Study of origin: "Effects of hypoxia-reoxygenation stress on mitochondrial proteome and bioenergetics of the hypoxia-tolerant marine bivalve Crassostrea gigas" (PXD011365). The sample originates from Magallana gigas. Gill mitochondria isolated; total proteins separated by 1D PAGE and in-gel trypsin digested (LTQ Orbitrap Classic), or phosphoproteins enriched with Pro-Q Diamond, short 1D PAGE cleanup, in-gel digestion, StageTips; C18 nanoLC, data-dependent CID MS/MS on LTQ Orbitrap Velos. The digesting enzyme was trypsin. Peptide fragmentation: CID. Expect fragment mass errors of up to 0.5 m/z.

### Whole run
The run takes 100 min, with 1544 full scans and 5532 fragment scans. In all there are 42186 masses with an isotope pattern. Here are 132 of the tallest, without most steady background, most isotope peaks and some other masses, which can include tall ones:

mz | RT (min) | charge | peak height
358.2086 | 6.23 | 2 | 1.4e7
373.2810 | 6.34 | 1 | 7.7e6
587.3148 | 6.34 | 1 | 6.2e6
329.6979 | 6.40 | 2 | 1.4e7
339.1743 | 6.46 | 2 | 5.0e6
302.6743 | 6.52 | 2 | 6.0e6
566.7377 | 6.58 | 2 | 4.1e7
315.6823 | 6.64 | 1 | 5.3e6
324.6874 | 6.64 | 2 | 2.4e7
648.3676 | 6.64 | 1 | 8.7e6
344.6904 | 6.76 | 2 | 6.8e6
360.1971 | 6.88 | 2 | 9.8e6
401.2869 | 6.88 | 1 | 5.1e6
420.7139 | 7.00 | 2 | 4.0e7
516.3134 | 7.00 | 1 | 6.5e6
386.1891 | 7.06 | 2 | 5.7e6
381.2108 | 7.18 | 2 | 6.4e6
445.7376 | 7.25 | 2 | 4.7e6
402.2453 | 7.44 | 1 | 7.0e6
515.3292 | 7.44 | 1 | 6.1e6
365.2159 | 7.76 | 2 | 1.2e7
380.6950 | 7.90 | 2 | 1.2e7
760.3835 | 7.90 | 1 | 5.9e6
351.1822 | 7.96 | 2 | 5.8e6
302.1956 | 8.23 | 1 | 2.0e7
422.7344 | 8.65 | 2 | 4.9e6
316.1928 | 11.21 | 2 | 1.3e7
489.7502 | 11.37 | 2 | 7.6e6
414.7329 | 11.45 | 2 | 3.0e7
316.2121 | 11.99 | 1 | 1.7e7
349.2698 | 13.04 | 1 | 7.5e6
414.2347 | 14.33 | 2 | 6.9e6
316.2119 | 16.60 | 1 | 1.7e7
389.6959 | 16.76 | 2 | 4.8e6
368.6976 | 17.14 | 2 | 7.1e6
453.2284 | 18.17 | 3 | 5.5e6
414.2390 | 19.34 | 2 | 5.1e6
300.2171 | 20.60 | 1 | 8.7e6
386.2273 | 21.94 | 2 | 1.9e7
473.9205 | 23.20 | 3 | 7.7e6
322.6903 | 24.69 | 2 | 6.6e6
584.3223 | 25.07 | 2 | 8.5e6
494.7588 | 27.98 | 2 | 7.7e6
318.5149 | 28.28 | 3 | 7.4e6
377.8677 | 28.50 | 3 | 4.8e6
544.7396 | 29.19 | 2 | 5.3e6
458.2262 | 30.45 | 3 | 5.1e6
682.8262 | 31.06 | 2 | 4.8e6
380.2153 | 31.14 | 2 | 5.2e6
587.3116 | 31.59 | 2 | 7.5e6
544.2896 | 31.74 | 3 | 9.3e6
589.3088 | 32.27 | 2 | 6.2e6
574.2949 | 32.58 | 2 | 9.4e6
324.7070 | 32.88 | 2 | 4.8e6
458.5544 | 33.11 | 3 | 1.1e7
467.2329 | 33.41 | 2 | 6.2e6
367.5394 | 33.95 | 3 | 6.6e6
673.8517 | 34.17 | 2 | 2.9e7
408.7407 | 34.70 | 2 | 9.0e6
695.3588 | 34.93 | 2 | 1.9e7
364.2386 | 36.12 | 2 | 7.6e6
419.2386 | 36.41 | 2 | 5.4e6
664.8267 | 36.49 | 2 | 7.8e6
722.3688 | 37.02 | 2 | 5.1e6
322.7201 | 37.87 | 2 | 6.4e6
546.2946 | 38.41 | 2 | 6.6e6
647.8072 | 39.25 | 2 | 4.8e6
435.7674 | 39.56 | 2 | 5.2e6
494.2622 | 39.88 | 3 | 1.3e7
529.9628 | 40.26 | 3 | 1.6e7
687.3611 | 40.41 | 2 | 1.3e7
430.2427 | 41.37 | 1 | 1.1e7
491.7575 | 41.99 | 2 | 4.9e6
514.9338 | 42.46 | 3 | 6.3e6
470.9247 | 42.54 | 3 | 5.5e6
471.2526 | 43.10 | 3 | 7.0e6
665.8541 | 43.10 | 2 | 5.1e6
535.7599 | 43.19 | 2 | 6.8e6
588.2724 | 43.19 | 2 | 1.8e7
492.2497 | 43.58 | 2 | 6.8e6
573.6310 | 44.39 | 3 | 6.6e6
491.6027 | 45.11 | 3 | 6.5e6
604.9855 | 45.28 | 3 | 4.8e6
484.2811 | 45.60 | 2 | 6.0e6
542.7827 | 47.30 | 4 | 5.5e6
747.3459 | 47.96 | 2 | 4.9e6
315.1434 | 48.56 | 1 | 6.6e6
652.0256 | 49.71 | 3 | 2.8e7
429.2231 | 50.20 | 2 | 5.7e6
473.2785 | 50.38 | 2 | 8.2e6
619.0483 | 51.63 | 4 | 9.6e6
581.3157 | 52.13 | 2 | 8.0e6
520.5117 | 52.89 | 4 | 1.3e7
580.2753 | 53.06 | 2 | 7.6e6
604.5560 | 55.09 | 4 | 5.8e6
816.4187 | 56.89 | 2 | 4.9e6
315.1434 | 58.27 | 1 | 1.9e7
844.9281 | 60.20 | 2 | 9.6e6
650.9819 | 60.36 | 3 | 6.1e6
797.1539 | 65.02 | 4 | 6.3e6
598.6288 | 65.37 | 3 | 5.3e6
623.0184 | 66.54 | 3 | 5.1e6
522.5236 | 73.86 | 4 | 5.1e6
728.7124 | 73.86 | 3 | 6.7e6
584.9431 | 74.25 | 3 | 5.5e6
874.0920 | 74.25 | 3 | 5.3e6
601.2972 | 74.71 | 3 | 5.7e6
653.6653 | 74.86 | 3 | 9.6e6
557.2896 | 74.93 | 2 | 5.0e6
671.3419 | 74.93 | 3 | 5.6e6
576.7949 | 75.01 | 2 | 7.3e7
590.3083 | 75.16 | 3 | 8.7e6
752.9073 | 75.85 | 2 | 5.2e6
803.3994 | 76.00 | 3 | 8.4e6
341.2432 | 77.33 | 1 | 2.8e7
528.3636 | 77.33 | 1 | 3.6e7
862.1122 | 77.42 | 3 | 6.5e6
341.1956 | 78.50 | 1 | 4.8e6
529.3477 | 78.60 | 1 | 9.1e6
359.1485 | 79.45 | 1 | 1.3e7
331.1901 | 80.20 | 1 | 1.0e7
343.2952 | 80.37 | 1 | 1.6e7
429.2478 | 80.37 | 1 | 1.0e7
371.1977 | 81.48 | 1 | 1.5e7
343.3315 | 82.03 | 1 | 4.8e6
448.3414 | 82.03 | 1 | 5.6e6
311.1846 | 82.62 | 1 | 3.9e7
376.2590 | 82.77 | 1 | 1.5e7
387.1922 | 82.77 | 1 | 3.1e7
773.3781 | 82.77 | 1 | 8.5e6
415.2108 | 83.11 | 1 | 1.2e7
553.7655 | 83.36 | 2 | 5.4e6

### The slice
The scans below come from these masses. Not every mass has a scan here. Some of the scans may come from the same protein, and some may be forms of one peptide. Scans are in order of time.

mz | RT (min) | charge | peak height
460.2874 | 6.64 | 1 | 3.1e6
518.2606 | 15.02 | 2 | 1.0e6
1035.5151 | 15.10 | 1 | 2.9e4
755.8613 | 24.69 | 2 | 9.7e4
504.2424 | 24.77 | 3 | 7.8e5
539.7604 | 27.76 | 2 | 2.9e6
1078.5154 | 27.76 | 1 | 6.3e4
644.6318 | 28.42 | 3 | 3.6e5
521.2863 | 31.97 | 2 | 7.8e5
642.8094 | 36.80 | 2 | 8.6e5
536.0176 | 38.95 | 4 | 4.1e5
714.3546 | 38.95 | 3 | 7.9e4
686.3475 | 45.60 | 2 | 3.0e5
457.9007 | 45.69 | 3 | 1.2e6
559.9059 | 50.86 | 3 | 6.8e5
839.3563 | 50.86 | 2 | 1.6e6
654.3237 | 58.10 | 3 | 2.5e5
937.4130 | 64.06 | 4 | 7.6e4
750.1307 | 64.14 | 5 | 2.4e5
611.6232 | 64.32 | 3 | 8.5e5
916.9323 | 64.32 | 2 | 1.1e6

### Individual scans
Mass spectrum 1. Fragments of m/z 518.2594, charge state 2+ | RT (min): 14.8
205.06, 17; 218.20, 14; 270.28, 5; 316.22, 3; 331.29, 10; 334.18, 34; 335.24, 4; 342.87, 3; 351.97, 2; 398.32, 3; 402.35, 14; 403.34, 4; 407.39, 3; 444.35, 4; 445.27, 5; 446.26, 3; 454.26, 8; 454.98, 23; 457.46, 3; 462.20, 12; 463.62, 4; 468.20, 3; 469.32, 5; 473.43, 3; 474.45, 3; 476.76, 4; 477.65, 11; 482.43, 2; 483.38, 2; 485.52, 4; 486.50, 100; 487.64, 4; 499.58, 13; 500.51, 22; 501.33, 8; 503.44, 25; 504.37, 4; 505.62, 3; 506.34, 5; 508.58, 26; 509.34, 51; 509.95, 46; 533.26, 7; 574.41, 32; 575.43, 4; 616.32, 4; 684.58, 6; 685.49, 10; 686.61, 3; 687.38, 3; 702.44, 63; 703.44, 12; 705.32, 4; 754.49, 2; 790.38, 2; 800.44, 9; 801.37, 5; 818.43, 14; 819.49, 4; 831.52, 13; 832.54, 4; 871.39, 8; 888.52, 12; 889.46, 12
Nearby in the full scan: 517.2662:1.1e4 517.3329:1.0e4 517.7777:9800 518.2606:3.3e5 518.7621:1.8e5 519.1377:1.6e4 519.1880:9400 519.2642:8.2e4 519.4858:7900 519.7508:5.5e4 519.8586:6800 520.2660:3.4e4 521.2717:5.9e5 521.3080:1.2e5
Call: M(ox)GEQATALAK (prob. 99%)
From: Propionyl-CoA carboxylase alpha chain, mitochondrial (A0A8W8IXM5, Magallana gigas)
Peak assignments: [(218.20, "y2+ +AK"), (331.29, "y3+ +L"), (402.35, "y4+ +A"), (503.44, "y5+ +T"), (574.41, "y6+ +A"), (702.44, "y7+ +Q"), (831.52, "y8+ +E"), (888.52, "y9+ +G"), (205.06, "b2+ +M(ox)G"), (334.18, "b3+ +E"), (462.20, "b4+ +Q"), (533.26, "b5+ +A"), (705.32, "b7+ +TA"), (818.43, "b8+ +L"), (685.49, "y7-NH3+"), (316.22, "b3-H2O+"), (616.32, "b6-H2O+"), (687.38, "b7-H2O+"), (800.44, "b8-H2O+"), (871.39, "b9-H2O+"), (790.38, "a8+"), (509.34, "parent-H2O++"), (403.34, "y4+ isotope"), (504.37, "y5+ isotope"), (575.43, "y6+ isotope"), (686.61, "y7-NH3+ isotope"), (703.44, "y7+ isotope"), (819.49, "b8+ isotope"), (832.54, "y8+ isotope")]

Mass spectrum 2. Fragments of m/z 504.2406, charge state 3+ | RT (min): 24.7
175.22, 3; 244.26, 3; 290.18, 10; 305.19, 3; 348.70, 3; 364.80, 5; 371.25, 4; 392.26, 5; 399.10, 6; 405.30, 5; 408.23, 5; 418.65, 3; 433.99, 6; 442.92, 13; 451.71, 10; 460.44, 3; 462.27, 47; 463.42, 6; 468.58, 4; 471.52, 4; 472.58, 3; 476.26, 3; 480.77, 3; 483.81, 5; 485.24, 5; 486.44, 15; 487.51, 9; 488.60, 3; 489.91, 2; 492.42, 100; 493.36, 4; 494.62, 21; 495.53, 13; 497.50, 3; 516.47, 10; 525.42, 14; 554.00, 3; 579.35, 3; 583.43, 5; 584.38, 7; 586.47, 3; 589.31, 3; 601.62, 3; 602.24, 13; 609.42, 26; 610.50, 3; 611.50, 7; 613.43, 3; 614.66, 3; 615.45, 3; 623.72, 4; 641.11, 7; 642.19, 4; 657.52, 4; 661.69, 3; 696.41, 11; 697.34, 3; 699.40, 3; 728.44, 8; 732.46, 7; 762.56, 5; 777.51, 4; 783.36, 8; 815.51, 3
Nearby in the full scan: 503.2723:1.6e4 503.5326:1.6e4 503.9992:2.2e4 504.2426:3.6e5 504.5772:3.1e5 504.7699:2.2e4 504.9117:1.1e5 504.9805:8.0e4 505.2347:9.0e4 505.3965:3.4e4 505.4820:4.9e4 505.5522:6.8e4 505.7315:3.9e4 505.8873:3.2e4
Call: LSKQEAASSFGDDR (prob. 99%)
From: Propionyl-CoA carboxylase alpha chain, mitochondrial (A0A8W8IXM5, Magallana gigas)
Peak assignments: [(175.22, "y1+ +R"), (290.18, "y2+ +D"), (405.30, "y3+ +D"), (462.27, "y4+ +G"), (609.42, "y5+ +F"), (696.41, "y6+ +S"), (783.36, "y7+ +S"), (392.26, "y7++"), (699.40, "y13++"), (586.47, "b5+"), (728.44, "b7+ +AA"), (815.51, "b8+ +S"), (408.23, "b8++"), (451.71, "b9++ +S"), (525.42, "b10++ +F"), (442.92, "b9-H2O++"), (516.47, "b10-H2O++"), (602.24, "b12-H2O++"), (610.50, "y5+ isotope"), (697.34, "y6+ isotope")]

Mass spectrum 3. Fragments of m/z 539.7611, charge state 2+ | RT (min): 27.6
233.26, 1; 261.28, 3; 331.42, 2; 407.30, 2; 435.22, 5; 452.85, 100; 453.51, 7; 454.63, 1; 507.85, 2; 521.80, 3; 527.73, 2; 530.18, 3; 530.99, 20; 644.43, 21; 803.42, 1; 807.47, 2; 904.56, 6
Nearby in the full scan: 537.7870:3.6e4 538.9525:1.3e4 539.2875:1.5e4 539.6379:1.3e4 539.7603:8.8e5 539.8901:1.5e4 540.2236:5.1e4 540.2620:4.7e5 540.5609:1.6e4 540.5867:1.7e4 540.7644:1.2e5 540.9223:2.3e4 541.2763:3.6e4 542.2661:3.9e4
Call: SSPYPTDVGR (prob. 99%)
From: 2-oxoglutarate dehydrogenase, mitochondrial (A0A8W8HLX2, Magallana gigas)
Peak assignments: [(644.43, "y6+"), (807.47, "y7+ +Y"), (452.85, "y8++ +P"), (435.22, "b4+"), (407.30, "a4+"), (530.99, "parent-H2O++")]

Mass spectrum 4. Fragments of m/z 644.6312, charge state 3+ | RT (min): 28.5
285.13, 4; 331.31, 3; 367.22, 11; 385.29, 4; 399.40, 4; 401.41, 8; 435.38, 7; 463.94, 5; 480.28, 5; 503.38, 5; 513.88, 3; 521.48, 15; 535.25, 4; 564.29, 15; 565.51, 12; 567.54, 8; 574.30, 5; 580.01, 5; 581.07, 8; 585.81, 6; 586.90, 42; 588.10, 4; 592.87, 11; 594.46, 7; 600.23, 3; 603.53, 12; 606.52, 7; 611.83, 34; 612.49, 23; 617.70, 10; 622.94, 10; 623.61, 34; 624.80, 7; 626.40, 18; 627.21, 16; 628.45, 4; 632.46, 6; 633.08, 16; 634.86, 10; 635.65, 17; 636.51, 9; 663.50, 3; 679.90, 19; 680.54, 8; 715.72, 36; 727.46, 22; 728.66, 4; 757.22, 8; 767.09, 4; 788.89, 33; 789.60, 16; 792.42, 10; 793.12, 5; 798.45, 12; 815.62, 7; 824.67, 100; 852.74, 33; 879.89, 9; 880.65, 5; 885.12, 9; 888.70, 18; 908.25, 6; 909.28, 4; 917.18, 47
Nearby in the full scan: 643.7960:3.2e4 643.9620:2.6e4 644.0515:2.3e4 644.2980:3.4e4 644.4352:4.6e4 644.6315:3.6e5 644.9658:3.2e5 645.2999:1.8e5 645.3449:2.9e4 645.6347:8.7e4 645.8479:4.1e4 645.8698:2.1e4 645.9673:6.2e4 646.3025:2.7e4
Call: VGQAM(ox)ASTEDKAYEIM(ox)R (prob. 99%)
From: Dolichyl-diphosphooligosaccharide--protein glycosyltransferase subunit STT3A (A0A8W8NHW1, Magallana gigas)
Peak assignments: [(435.38, "y3+ +IM(ox)R"), (564.29, "y4+ +E"), (727.46, "y5+ +Y"), (798.45, "y6+ +A"), (521.48, "y8++ +DK"), (585.81, "y9++ +E"), (679.90, "y11++ +ST"), (715.72, "y12++ +A"), (788.89, "y13++ +M(ox)"), (824.67, "y14++ +A"), (888.70, "y15++ +Q"), (592.87, "y15+++"), (917.18, "y16++ +G"), (611.83, "y16+++"), (285.13, "b3+ +VGQ"), (503.38, "b5+ +AM(ox)"), (574.30, "b6+ +A"), (603.53, "b12++"), (728.66, "y5+ isotope")]

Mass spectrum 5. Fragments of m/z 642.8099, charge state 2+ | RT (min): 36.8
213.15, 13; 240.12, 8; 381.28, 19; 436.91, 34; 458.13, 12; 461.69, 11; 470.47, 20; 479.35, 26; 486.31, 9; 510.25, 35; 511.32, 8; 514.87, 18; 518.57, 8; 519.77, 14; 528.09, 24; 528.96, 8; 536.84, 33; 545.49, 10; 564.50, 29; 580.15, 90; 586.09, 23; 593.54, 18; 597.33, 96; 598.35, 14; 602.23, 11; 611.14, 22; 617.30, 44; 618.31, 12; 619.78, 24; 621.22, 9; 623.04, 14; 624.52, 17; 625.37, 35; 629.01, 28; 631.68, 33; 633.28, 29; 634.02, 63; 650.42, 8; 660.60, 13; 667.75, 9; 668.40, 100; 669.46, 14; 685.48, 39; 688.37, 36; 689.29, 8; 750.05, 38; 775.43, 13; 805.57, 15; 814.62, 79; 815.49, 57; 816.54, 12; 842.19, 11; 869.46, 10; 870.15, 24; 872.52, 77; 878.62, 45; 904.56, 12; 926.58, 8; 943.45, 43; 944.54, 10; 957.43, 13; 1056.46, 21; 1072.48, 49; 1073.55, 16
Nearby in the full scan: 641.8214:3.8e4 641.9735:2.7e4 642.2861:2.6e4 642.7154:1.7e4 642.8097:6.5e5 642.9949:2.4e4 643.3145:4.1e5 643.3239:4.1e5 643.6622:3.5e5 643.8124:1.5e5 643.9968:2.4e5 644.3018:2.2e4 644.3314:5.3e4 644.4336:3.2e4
Call: VLEQFASEM(ox)SK (prob. 99%)
From: Propionyl-CoA carboxylase alpha chain, mitochondrial (A0A8W8IXM5, Magallana gigas)
Peak assignments: [(381.28, "y3+ +M(ox)SK"), (510.25, "y4+ +E"), (597.33, "y5+ +S"), (668.40, "y6+ +A"), (943.45, "y8+ +QF"), (1072.48, "y9+ +E"), (536.84, "y9++"), (593.54, "y10++ +L"), (213.15, "b2+ +VL"), (617.30, "b5+ +EQF"), (688.37, "b6+ +A"), (775.43, "b7+ +S"), (904.56, "b8+ +E"), (634.02, "parent-H2O++"), (511.32, "y4+ isotope"), (598.35, "y5+ isotope"), (618.31, "b5+ isotope"), (669.46, "y6+ isotope"), (689.29, "b6+ isotope"), (944.54, "y8+ isotope"), (1073.55, "y9+ isotope")]

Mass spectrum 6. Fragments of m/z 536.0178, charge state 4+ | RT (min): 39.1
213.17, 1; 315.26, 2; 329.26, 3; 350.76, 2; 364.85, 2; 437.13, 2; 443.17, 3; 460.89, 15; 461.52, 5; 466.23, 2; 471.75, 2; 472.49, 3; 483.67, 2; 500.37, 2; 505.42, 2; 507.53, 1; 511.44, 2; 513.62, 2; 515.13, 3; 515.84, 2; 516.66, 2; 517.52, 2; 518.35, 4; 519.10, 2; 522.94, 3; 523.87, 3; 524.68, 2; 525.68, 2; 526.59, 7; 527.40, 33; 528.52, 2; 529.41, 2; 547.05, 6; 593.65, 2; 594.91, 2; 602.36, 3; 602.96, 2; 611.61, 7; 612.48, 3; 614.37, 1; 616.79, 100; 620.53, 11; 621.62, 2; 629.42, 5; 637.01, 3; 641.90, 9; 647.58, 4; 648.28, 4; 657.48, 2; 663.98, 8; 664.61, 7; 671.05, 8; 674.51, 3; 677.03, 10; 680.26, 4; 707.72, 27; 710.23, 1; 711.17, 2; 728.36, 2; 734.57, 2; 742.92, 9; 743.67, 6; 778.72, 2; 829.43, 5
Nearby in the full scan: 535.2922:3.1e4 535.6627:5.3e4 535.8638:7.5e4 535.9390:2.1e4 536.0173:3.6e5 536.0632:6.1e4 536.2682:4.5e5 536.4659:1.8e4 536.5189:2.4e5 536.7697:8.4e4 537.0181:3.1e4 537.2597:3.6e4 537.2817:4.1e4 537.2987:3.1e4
Call: LSKQEAASSFGDDRM(ox)LIEK (prob. 99%)
From: Propionyl-CoA carboxylase alpha chain, mitochondrial (A0A8W8IXM5, Magallana gigas)
Peak assignments: [(460.89, "y7++"), (620.53, "y10++ +FGD"), (663.98, "y11++ +S"), (707.72, "y12++ +S"), (742.92, "y13++ +A"), (677.03, "y18+++"), (728.36, "b7+"), (641.90, "y17-H2O+++"), (616.79, "b17-H2O+++")]

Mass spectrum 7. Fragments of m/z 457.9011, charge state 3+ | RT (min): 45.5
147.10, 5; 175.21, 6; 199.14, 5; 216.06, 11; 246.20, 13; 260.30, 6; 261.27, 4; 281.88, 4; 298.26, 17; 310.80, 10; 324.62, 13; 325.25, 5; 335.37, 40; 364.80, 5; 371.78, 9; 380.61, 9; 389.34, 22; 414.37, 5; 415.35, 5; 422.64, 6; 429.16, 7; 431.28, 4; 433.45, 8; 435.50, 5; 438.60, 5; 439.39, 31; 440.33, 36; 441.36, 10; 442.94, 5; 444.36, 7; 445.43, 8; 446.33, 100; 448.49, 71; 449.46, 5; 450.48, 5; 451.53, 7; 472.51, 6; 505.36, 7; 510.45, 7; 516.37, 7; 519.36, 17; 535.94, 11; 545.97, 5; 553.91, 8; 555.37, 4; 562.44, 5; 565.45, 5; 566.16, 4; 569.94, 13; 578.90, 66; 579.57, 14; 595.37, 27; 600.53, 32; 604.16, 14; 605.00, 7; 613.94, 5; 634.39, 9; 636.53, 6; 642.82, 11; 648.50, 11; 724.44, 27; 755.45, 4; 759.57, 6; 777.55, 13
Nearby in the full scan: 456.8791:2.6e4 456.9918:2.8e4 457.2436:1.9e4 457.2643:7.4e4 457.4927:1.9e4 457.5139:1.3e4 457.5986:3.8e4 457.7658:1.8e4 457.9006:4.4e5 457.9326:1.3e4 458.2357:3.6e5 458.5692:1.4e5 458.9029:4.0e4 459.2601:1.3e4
Call: SQRFEEFLSTK (prob. 99%)
From: 2-oxoglutarate dehydrogenase, mitochondrial (A0A8W8HLX2, Magallana gigas)
Peak assignments: [(147.10, "y1+ +K"), (335.37, "y3+ +ST"), (448.49, "y4+ +L"), (595.37, "y5+ +F"), (298.26, "y5++"), (724.44, "y6+ +E"), (578.90, "y9++ +RFE"), (642.82, "y10++ +Q"), (216.06, "b2+ +SQ"), (648.50, "b5+ +RFE"), (324.62, "b5++"), (777.55, "b6+ +E"), (389.34, "b6++"), (569.94, "y9-H2O++"), (553.91, "b9-H2O++"), (519.36, "b4+ or b8++"), (449.46, "y4+ isotope")]

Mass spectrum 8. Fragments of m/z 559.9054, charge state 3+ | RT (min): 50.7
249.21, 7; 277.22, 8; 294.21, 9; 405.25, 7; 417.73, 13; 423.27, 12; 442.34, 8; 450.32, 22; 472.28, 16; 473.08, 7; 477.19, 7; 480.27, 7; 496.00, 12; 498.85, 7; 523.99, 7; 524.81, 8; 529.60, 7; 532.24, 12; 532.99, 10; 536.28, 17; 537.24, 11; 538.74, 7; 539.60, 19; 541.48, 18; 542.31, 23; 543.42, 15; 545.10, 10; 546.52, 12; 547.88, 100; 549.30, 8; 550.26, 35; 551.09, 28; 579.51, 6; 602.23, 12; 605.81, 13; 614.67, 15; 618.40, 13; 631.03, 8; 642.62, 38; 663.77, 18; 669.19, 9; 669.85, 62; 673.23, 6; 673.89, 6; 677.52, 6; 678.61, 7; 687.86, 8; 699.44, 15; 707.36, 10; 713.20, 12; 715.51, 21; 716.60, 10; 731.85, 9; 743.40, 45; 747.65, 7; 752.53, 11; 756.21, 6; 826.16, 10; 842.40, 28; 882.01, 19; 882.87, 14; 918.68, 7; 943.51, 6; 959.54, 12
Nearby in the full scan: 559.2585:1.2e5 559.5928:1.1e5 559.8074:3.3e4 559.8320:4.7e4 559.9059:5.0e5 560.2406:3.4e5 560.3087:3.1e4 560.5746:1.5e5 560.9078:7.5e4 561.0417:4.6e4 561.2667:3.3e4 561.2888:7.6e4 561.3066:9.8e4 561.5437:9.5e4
Call: SSFDEM(ox)IGDTEFQR (prob. 95%)
From: 2-oxoglutarate dehydrogenase, mitochondrial (A0A8W8HLX2, Magallana gigas)
Peak assignments: [(450.32, "y3+ +FQR"), (713.20, "b6+"), (826.16, "b7+ +I"), (442.34, "b8++ +G"), (550.26, "b10++ +DT"), (614.67, "b11++ +E"), (547.88, "y9-H2O++"), (669.85, "y11-H2O++"), (605.81, "b11-H2O++"), (294.21, "a3+"), (743.40, "b13-H2O++ or y12-H2O++"), (752.53, "y12++ or b13++")]

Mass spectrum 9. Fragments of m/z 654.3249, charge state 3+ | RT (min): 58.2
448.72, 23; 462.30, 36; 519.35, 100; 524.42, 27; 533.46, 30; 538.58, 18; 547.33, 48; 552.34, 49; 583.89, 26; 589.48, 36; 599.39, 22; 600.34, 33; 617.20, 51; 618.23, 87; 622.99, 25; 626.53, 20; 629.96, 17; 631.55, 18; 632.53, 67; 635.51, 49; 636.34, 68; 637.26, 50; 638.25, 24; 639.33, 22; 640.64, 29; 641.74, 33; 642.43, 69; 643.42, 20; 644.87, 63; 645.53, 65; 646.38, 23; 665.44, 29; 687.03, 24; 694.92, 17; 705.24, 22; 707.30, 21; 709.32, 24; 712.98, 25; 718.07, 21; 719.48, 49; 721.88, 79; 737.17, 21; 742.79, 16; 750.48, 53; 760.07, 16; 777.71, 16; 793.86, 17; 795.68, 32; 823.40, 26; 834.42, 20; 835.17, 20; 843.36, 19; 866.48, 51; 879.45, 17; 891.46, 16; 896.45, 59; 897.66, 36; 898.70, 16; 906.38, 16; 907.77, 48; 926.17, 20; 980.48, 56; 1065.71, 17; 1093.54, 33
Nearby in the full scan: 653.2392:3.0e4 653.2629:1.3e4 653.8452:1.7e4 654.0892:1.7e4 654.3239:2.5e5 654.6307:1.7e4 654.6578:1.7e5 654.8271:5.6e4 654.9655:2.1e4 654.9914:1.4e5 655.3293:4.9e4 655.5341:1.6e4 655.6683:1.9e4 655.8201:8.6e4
Call: KFYLPDDSVTYIGGEEK (prob. 99%)
From: 2-oxoglutarate dehydrogenase, mitochondrial (A0A8W8HLX2, Magallana gigas)
Peak assignments: [(462.30, "y4+"), (519.35, "y5+ +G"), (632.53, "y6+ +I"), (896.45, "y8+ +TY"), (448.72, "y8++"), (599.39, "y11++ +DSV"), (552.34, "b4+"), (879.45, "b7+ +PDD"), (583.89, "b10++ +SVT"), (665.44, "b11++ +Y"), (721.88, "b12++ +I"), (750.48, "b13++ +G"), (712.98, "b12-H2O++"), (524.42, "a4+ or b9-H2O++"), (834.42, "b15-H2O++ or y15-H2O++"), (843.36, "y15++ or b15++")]

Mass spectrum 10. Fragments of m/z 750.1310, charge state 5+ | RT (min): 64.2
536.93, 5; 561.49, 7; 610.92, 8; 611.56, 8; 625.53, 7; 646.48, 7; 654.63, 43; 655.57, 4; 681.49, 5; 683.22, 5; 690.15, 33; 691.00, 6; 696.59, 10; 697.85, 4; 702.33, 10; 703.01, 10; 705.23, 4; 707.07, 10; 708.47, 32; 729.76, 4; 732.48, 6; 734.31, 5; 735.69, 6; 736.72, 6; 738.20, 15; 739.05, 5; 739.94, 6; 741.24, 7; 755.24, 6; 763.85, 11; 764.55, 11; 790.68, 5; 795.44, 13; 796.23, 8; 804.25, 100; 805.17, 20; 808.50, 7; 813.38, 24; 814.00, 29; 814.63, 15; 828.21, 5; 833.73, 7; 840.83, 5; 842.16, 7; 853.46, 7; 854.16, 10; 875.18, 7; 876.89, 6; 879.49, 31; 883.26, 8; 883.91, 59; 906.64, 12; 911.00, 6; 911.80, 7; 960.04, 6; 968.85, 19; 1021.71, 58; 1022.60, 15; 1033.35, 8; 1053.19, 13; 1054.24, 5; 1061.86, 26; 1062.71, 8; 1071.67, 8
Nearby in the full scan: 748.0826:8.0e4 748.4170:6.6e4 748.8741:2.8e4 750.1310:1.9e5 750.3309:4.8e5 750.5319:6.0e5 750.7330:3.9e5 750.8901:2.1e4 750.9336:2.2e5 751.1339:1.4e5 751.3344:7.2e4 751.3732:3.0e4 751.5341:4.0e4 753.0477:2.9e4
Call: SEGDFDHWFGAYNVGEDDVNNASPEEAEAYRKK (prob. 90%)
From: Uncharacterized protein (A0A8W8M9W7, Magallana gigas)
Peak assignments: [(654.63, "y11++"), (690.15, "y12++ +A"), (911.00, "y16++"), (968.85, "y17++ +D"), (708.47, "y19+++ +GE"), (707.07, "b12++"), (763.85, "b13++ +N"), (813.38, "b14++ +V"), (906.64, "b16++ +GE"), (1021.71, "b18++ +DD"), (1061.86, "y19++ or b19-H2O++")]

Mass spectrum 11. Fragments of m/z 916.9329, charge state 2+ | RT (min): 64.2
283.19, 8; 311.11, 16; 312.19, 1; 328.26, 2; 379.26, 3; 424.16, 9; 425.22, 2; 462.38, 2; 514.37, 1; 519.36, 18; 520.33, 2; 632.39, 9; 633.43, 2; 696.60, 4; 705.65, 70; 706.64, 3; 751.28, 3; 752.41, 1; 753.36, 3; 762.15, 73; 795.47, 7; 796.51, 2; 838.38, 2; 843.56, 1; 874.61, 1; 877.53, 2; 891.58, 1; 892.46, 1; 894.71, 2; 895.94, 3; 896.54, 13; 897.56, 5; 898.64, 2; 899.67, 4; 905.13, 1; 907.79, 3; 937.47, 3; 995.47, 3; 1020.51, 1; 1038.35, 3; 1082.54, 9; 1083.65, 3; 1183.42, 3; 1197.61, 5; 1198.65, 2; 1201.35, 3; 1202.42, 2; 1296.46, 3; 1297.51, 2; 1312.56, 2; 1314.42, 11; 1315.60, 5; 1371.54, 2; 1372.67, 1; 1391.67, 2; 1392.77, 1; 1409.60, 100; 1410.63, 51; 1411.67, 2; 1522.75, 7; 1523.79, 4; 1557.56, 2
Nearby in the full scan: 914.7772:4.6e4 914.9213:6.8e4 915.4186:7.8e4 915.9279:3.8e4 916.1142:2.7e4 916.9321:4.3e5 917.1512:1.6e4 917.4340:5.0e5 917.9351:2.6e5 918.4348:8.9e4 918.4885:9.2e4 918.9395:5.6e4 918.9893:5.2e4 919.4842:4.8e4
Compared with scan 9, the neutral mass is about 128.10 Da lighter. The peaks in common include scan 9's y4+, y5+, y6+ and y8+. Moved by the same mass: that scan's b4+ to 424.16 (b3+ here), b7+ to 751.28 (b6+ here).
Call: FYLPDDSVTYIGGEEK (prob. 99%)
From: 2-oxoglutarate dehydrogenase, mitochondrial (A0A8W8HLX2, Magallana gigas)
Peak assignments: [(462.38, "y4+"), (519.36, "y5+ +G"), (632.39, "y6+ +I"), (795.47, "y7+ +Y"), (896.54, "y8+ +T"), (995.47, "y9+ +V"), (1082.54, "y10+ +S"), (1197.61, "y11+ +D"), (1312.56, "y12+ +D"), (1409.60, "y13+ +P"), (705.65, "y13++"), (1522.75, "y14+ +L"), (762.15, "y14++"), (311.11, "b2+ +FY"), (424.16, "b3+ +L"), (751.28, "b6+ +PDD"), (937.47, "b8+ +SV"), (1038.35, "b9+ +T"), (1201.35, "b10+ +Y"), (1314.42, "b11+ +I"), (1371.54, "b12+ +G"), (1183.42, "b10-H2O+"), (1296.46, "b11-H2O+"), (283.19, "a2+"), (425.22, "b3+ isotope"), (520.33, "y5+ isotope"), (633.43, "y6+ isotope"), (752.41, "b6+ isotope"), (796.51, "y7+ isotope"), (897.56, "y8+ isotope"), (1083.65, "y10+ isotope"), (1198.65, "y11+ isotope"), (1202.42, "b10+ isotope"), (1297.51, "b11-H2O+ isotope"), (1315.60, "b11+ isotope"), (1372.67, "b12+ isotope"), (1410.63, "y13+ isotope"), (1523.79, "y14+ isotope")]

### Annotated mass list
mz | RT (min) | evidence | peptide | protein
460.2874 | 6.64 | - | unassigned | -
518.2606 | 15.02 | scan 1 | M(ox)GEQATALAK | Propionyl-CoA carboxylase alpha chain, mitochondrial (A0A8W8IXM5)
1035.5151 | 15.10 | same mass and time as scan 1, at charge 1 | M(ox)GEQATALAK | Propionyl-CoA carboxylase alpha chain, mitochondrial (A0A8W8IXM5)
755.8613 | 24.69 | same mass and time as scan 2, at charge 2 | LSKQEAASSFGDDR | Propionyl-CoA carboxylase alpha chain, mitochondrial (A0A8W8IXM5)
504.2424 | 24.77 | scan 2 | LSKQEAASSFGDDR | Propionyl-CoA carboxylase alpha chain, mitochondrial (A0A8W8IXM5)
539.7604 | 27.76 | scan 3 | SSPYPTDVGR | 2-oxoglutarate dehydrogenase, mitochondrial (A0A8W8HLX2)
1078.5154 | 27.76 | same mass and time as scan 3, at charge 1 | SSPYPTDVGR | 2-oxoglutarate dehydrogenase, mitochondrial (A0A8W8HLX2)
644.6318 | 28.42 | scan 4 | VGQAM(ox)ASTEDKAYEIM(ox)R | Dolichyl-diphosphooligosaccharide--protein glycosyltransferase subunit STT3A (A0A8W8NHW1)
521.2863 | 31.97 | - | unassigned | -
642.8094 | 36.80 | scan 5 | VLEQFASEM(ox)SK | Propionyl-CoA carboxylase alpha chain, mitochondrial (A0A8W8IXM5)
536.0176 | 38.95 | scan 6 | LSKQEAASSFGDDRM(ox)LIEK | Propionyl-CoA carboxylase alpha chain, mitochondrial (A0A8W8IXM5)
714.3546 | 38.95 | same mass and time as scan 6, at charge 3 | LSKQEAASSFGDDRM(ox)LIEK | Propionyl-CoA carboxylase alpha chain, mitochondrial (A0A8W8IXM5)
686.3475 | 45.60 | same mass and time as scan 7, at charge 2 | SQRFEEFLSTK | 2-oxoglutarate dehydrogenase, mitochondrial (A0A8W8HLX2)
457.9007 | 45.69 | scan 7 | SQRFEEFLSTK | 2-oxoglutarate dehydrogenase, mitochondrial (A0A8W8HLX2)
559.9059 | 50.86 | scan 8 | SSFDEM(ox)IGDTEFQR | 2-oxoglutarate dehydrogenase, mitochondrial (A0A8W8HLX2)
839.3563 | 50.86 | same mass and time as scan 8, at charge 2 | SSFDEM(ox)IGDTEFQR | 2-oxoglutarate dehydrogenase, mitochondrial (A0A8W8HLX2)
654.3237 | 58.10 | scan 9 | KFYLPDDSVTYIGGEEK | 2-oxoglutarate dehydrogenase, mitochondrial (A0A8W8HLX2)
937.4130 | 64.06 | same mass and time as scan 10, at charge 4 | SEGDFDHWFGAYNVGEDDVNNASPEEAEAYRKK | Uncharacterized protein (A0A8W8M9W7)
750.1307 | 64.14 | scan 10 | SEGDFDHWFGAYNVGEDDVNNASPEEAEAYRKK | Uncharacterized protein (A0A8W8M9W7)
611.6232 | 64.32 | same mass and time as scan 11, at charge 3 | FYLPDDSVTYIGGEEK | 2-oxoglutarate dehydrogenase, mitochondrial (A0A8W8HLX2)
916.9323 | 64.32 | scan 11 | FYLPDDSVTYIGGEEK | 2-oxoglutarate dehydrogenase, mitochondrial (A0A8W8HLX2)

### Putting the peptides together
- Scans 1, 2, 5 and 6: 4 peptides of Propionyl-CoA carboxylase alpha chain, mitochondrial (A0A8W8IXM5, Magallana gigas). These scans cover residues 237-255, 309-318 and 631-641 of its 721 residues.
- Scans 3, 7, 8, 9 and 11: 5 peptides of 2-oxoglutarate dehydrogenase, mitochondrial (A0A8W8HLX2, Magallana gigas). These scans cover residues 155-171, 233-243, 429-438 and 842-855 of its 1287 residues.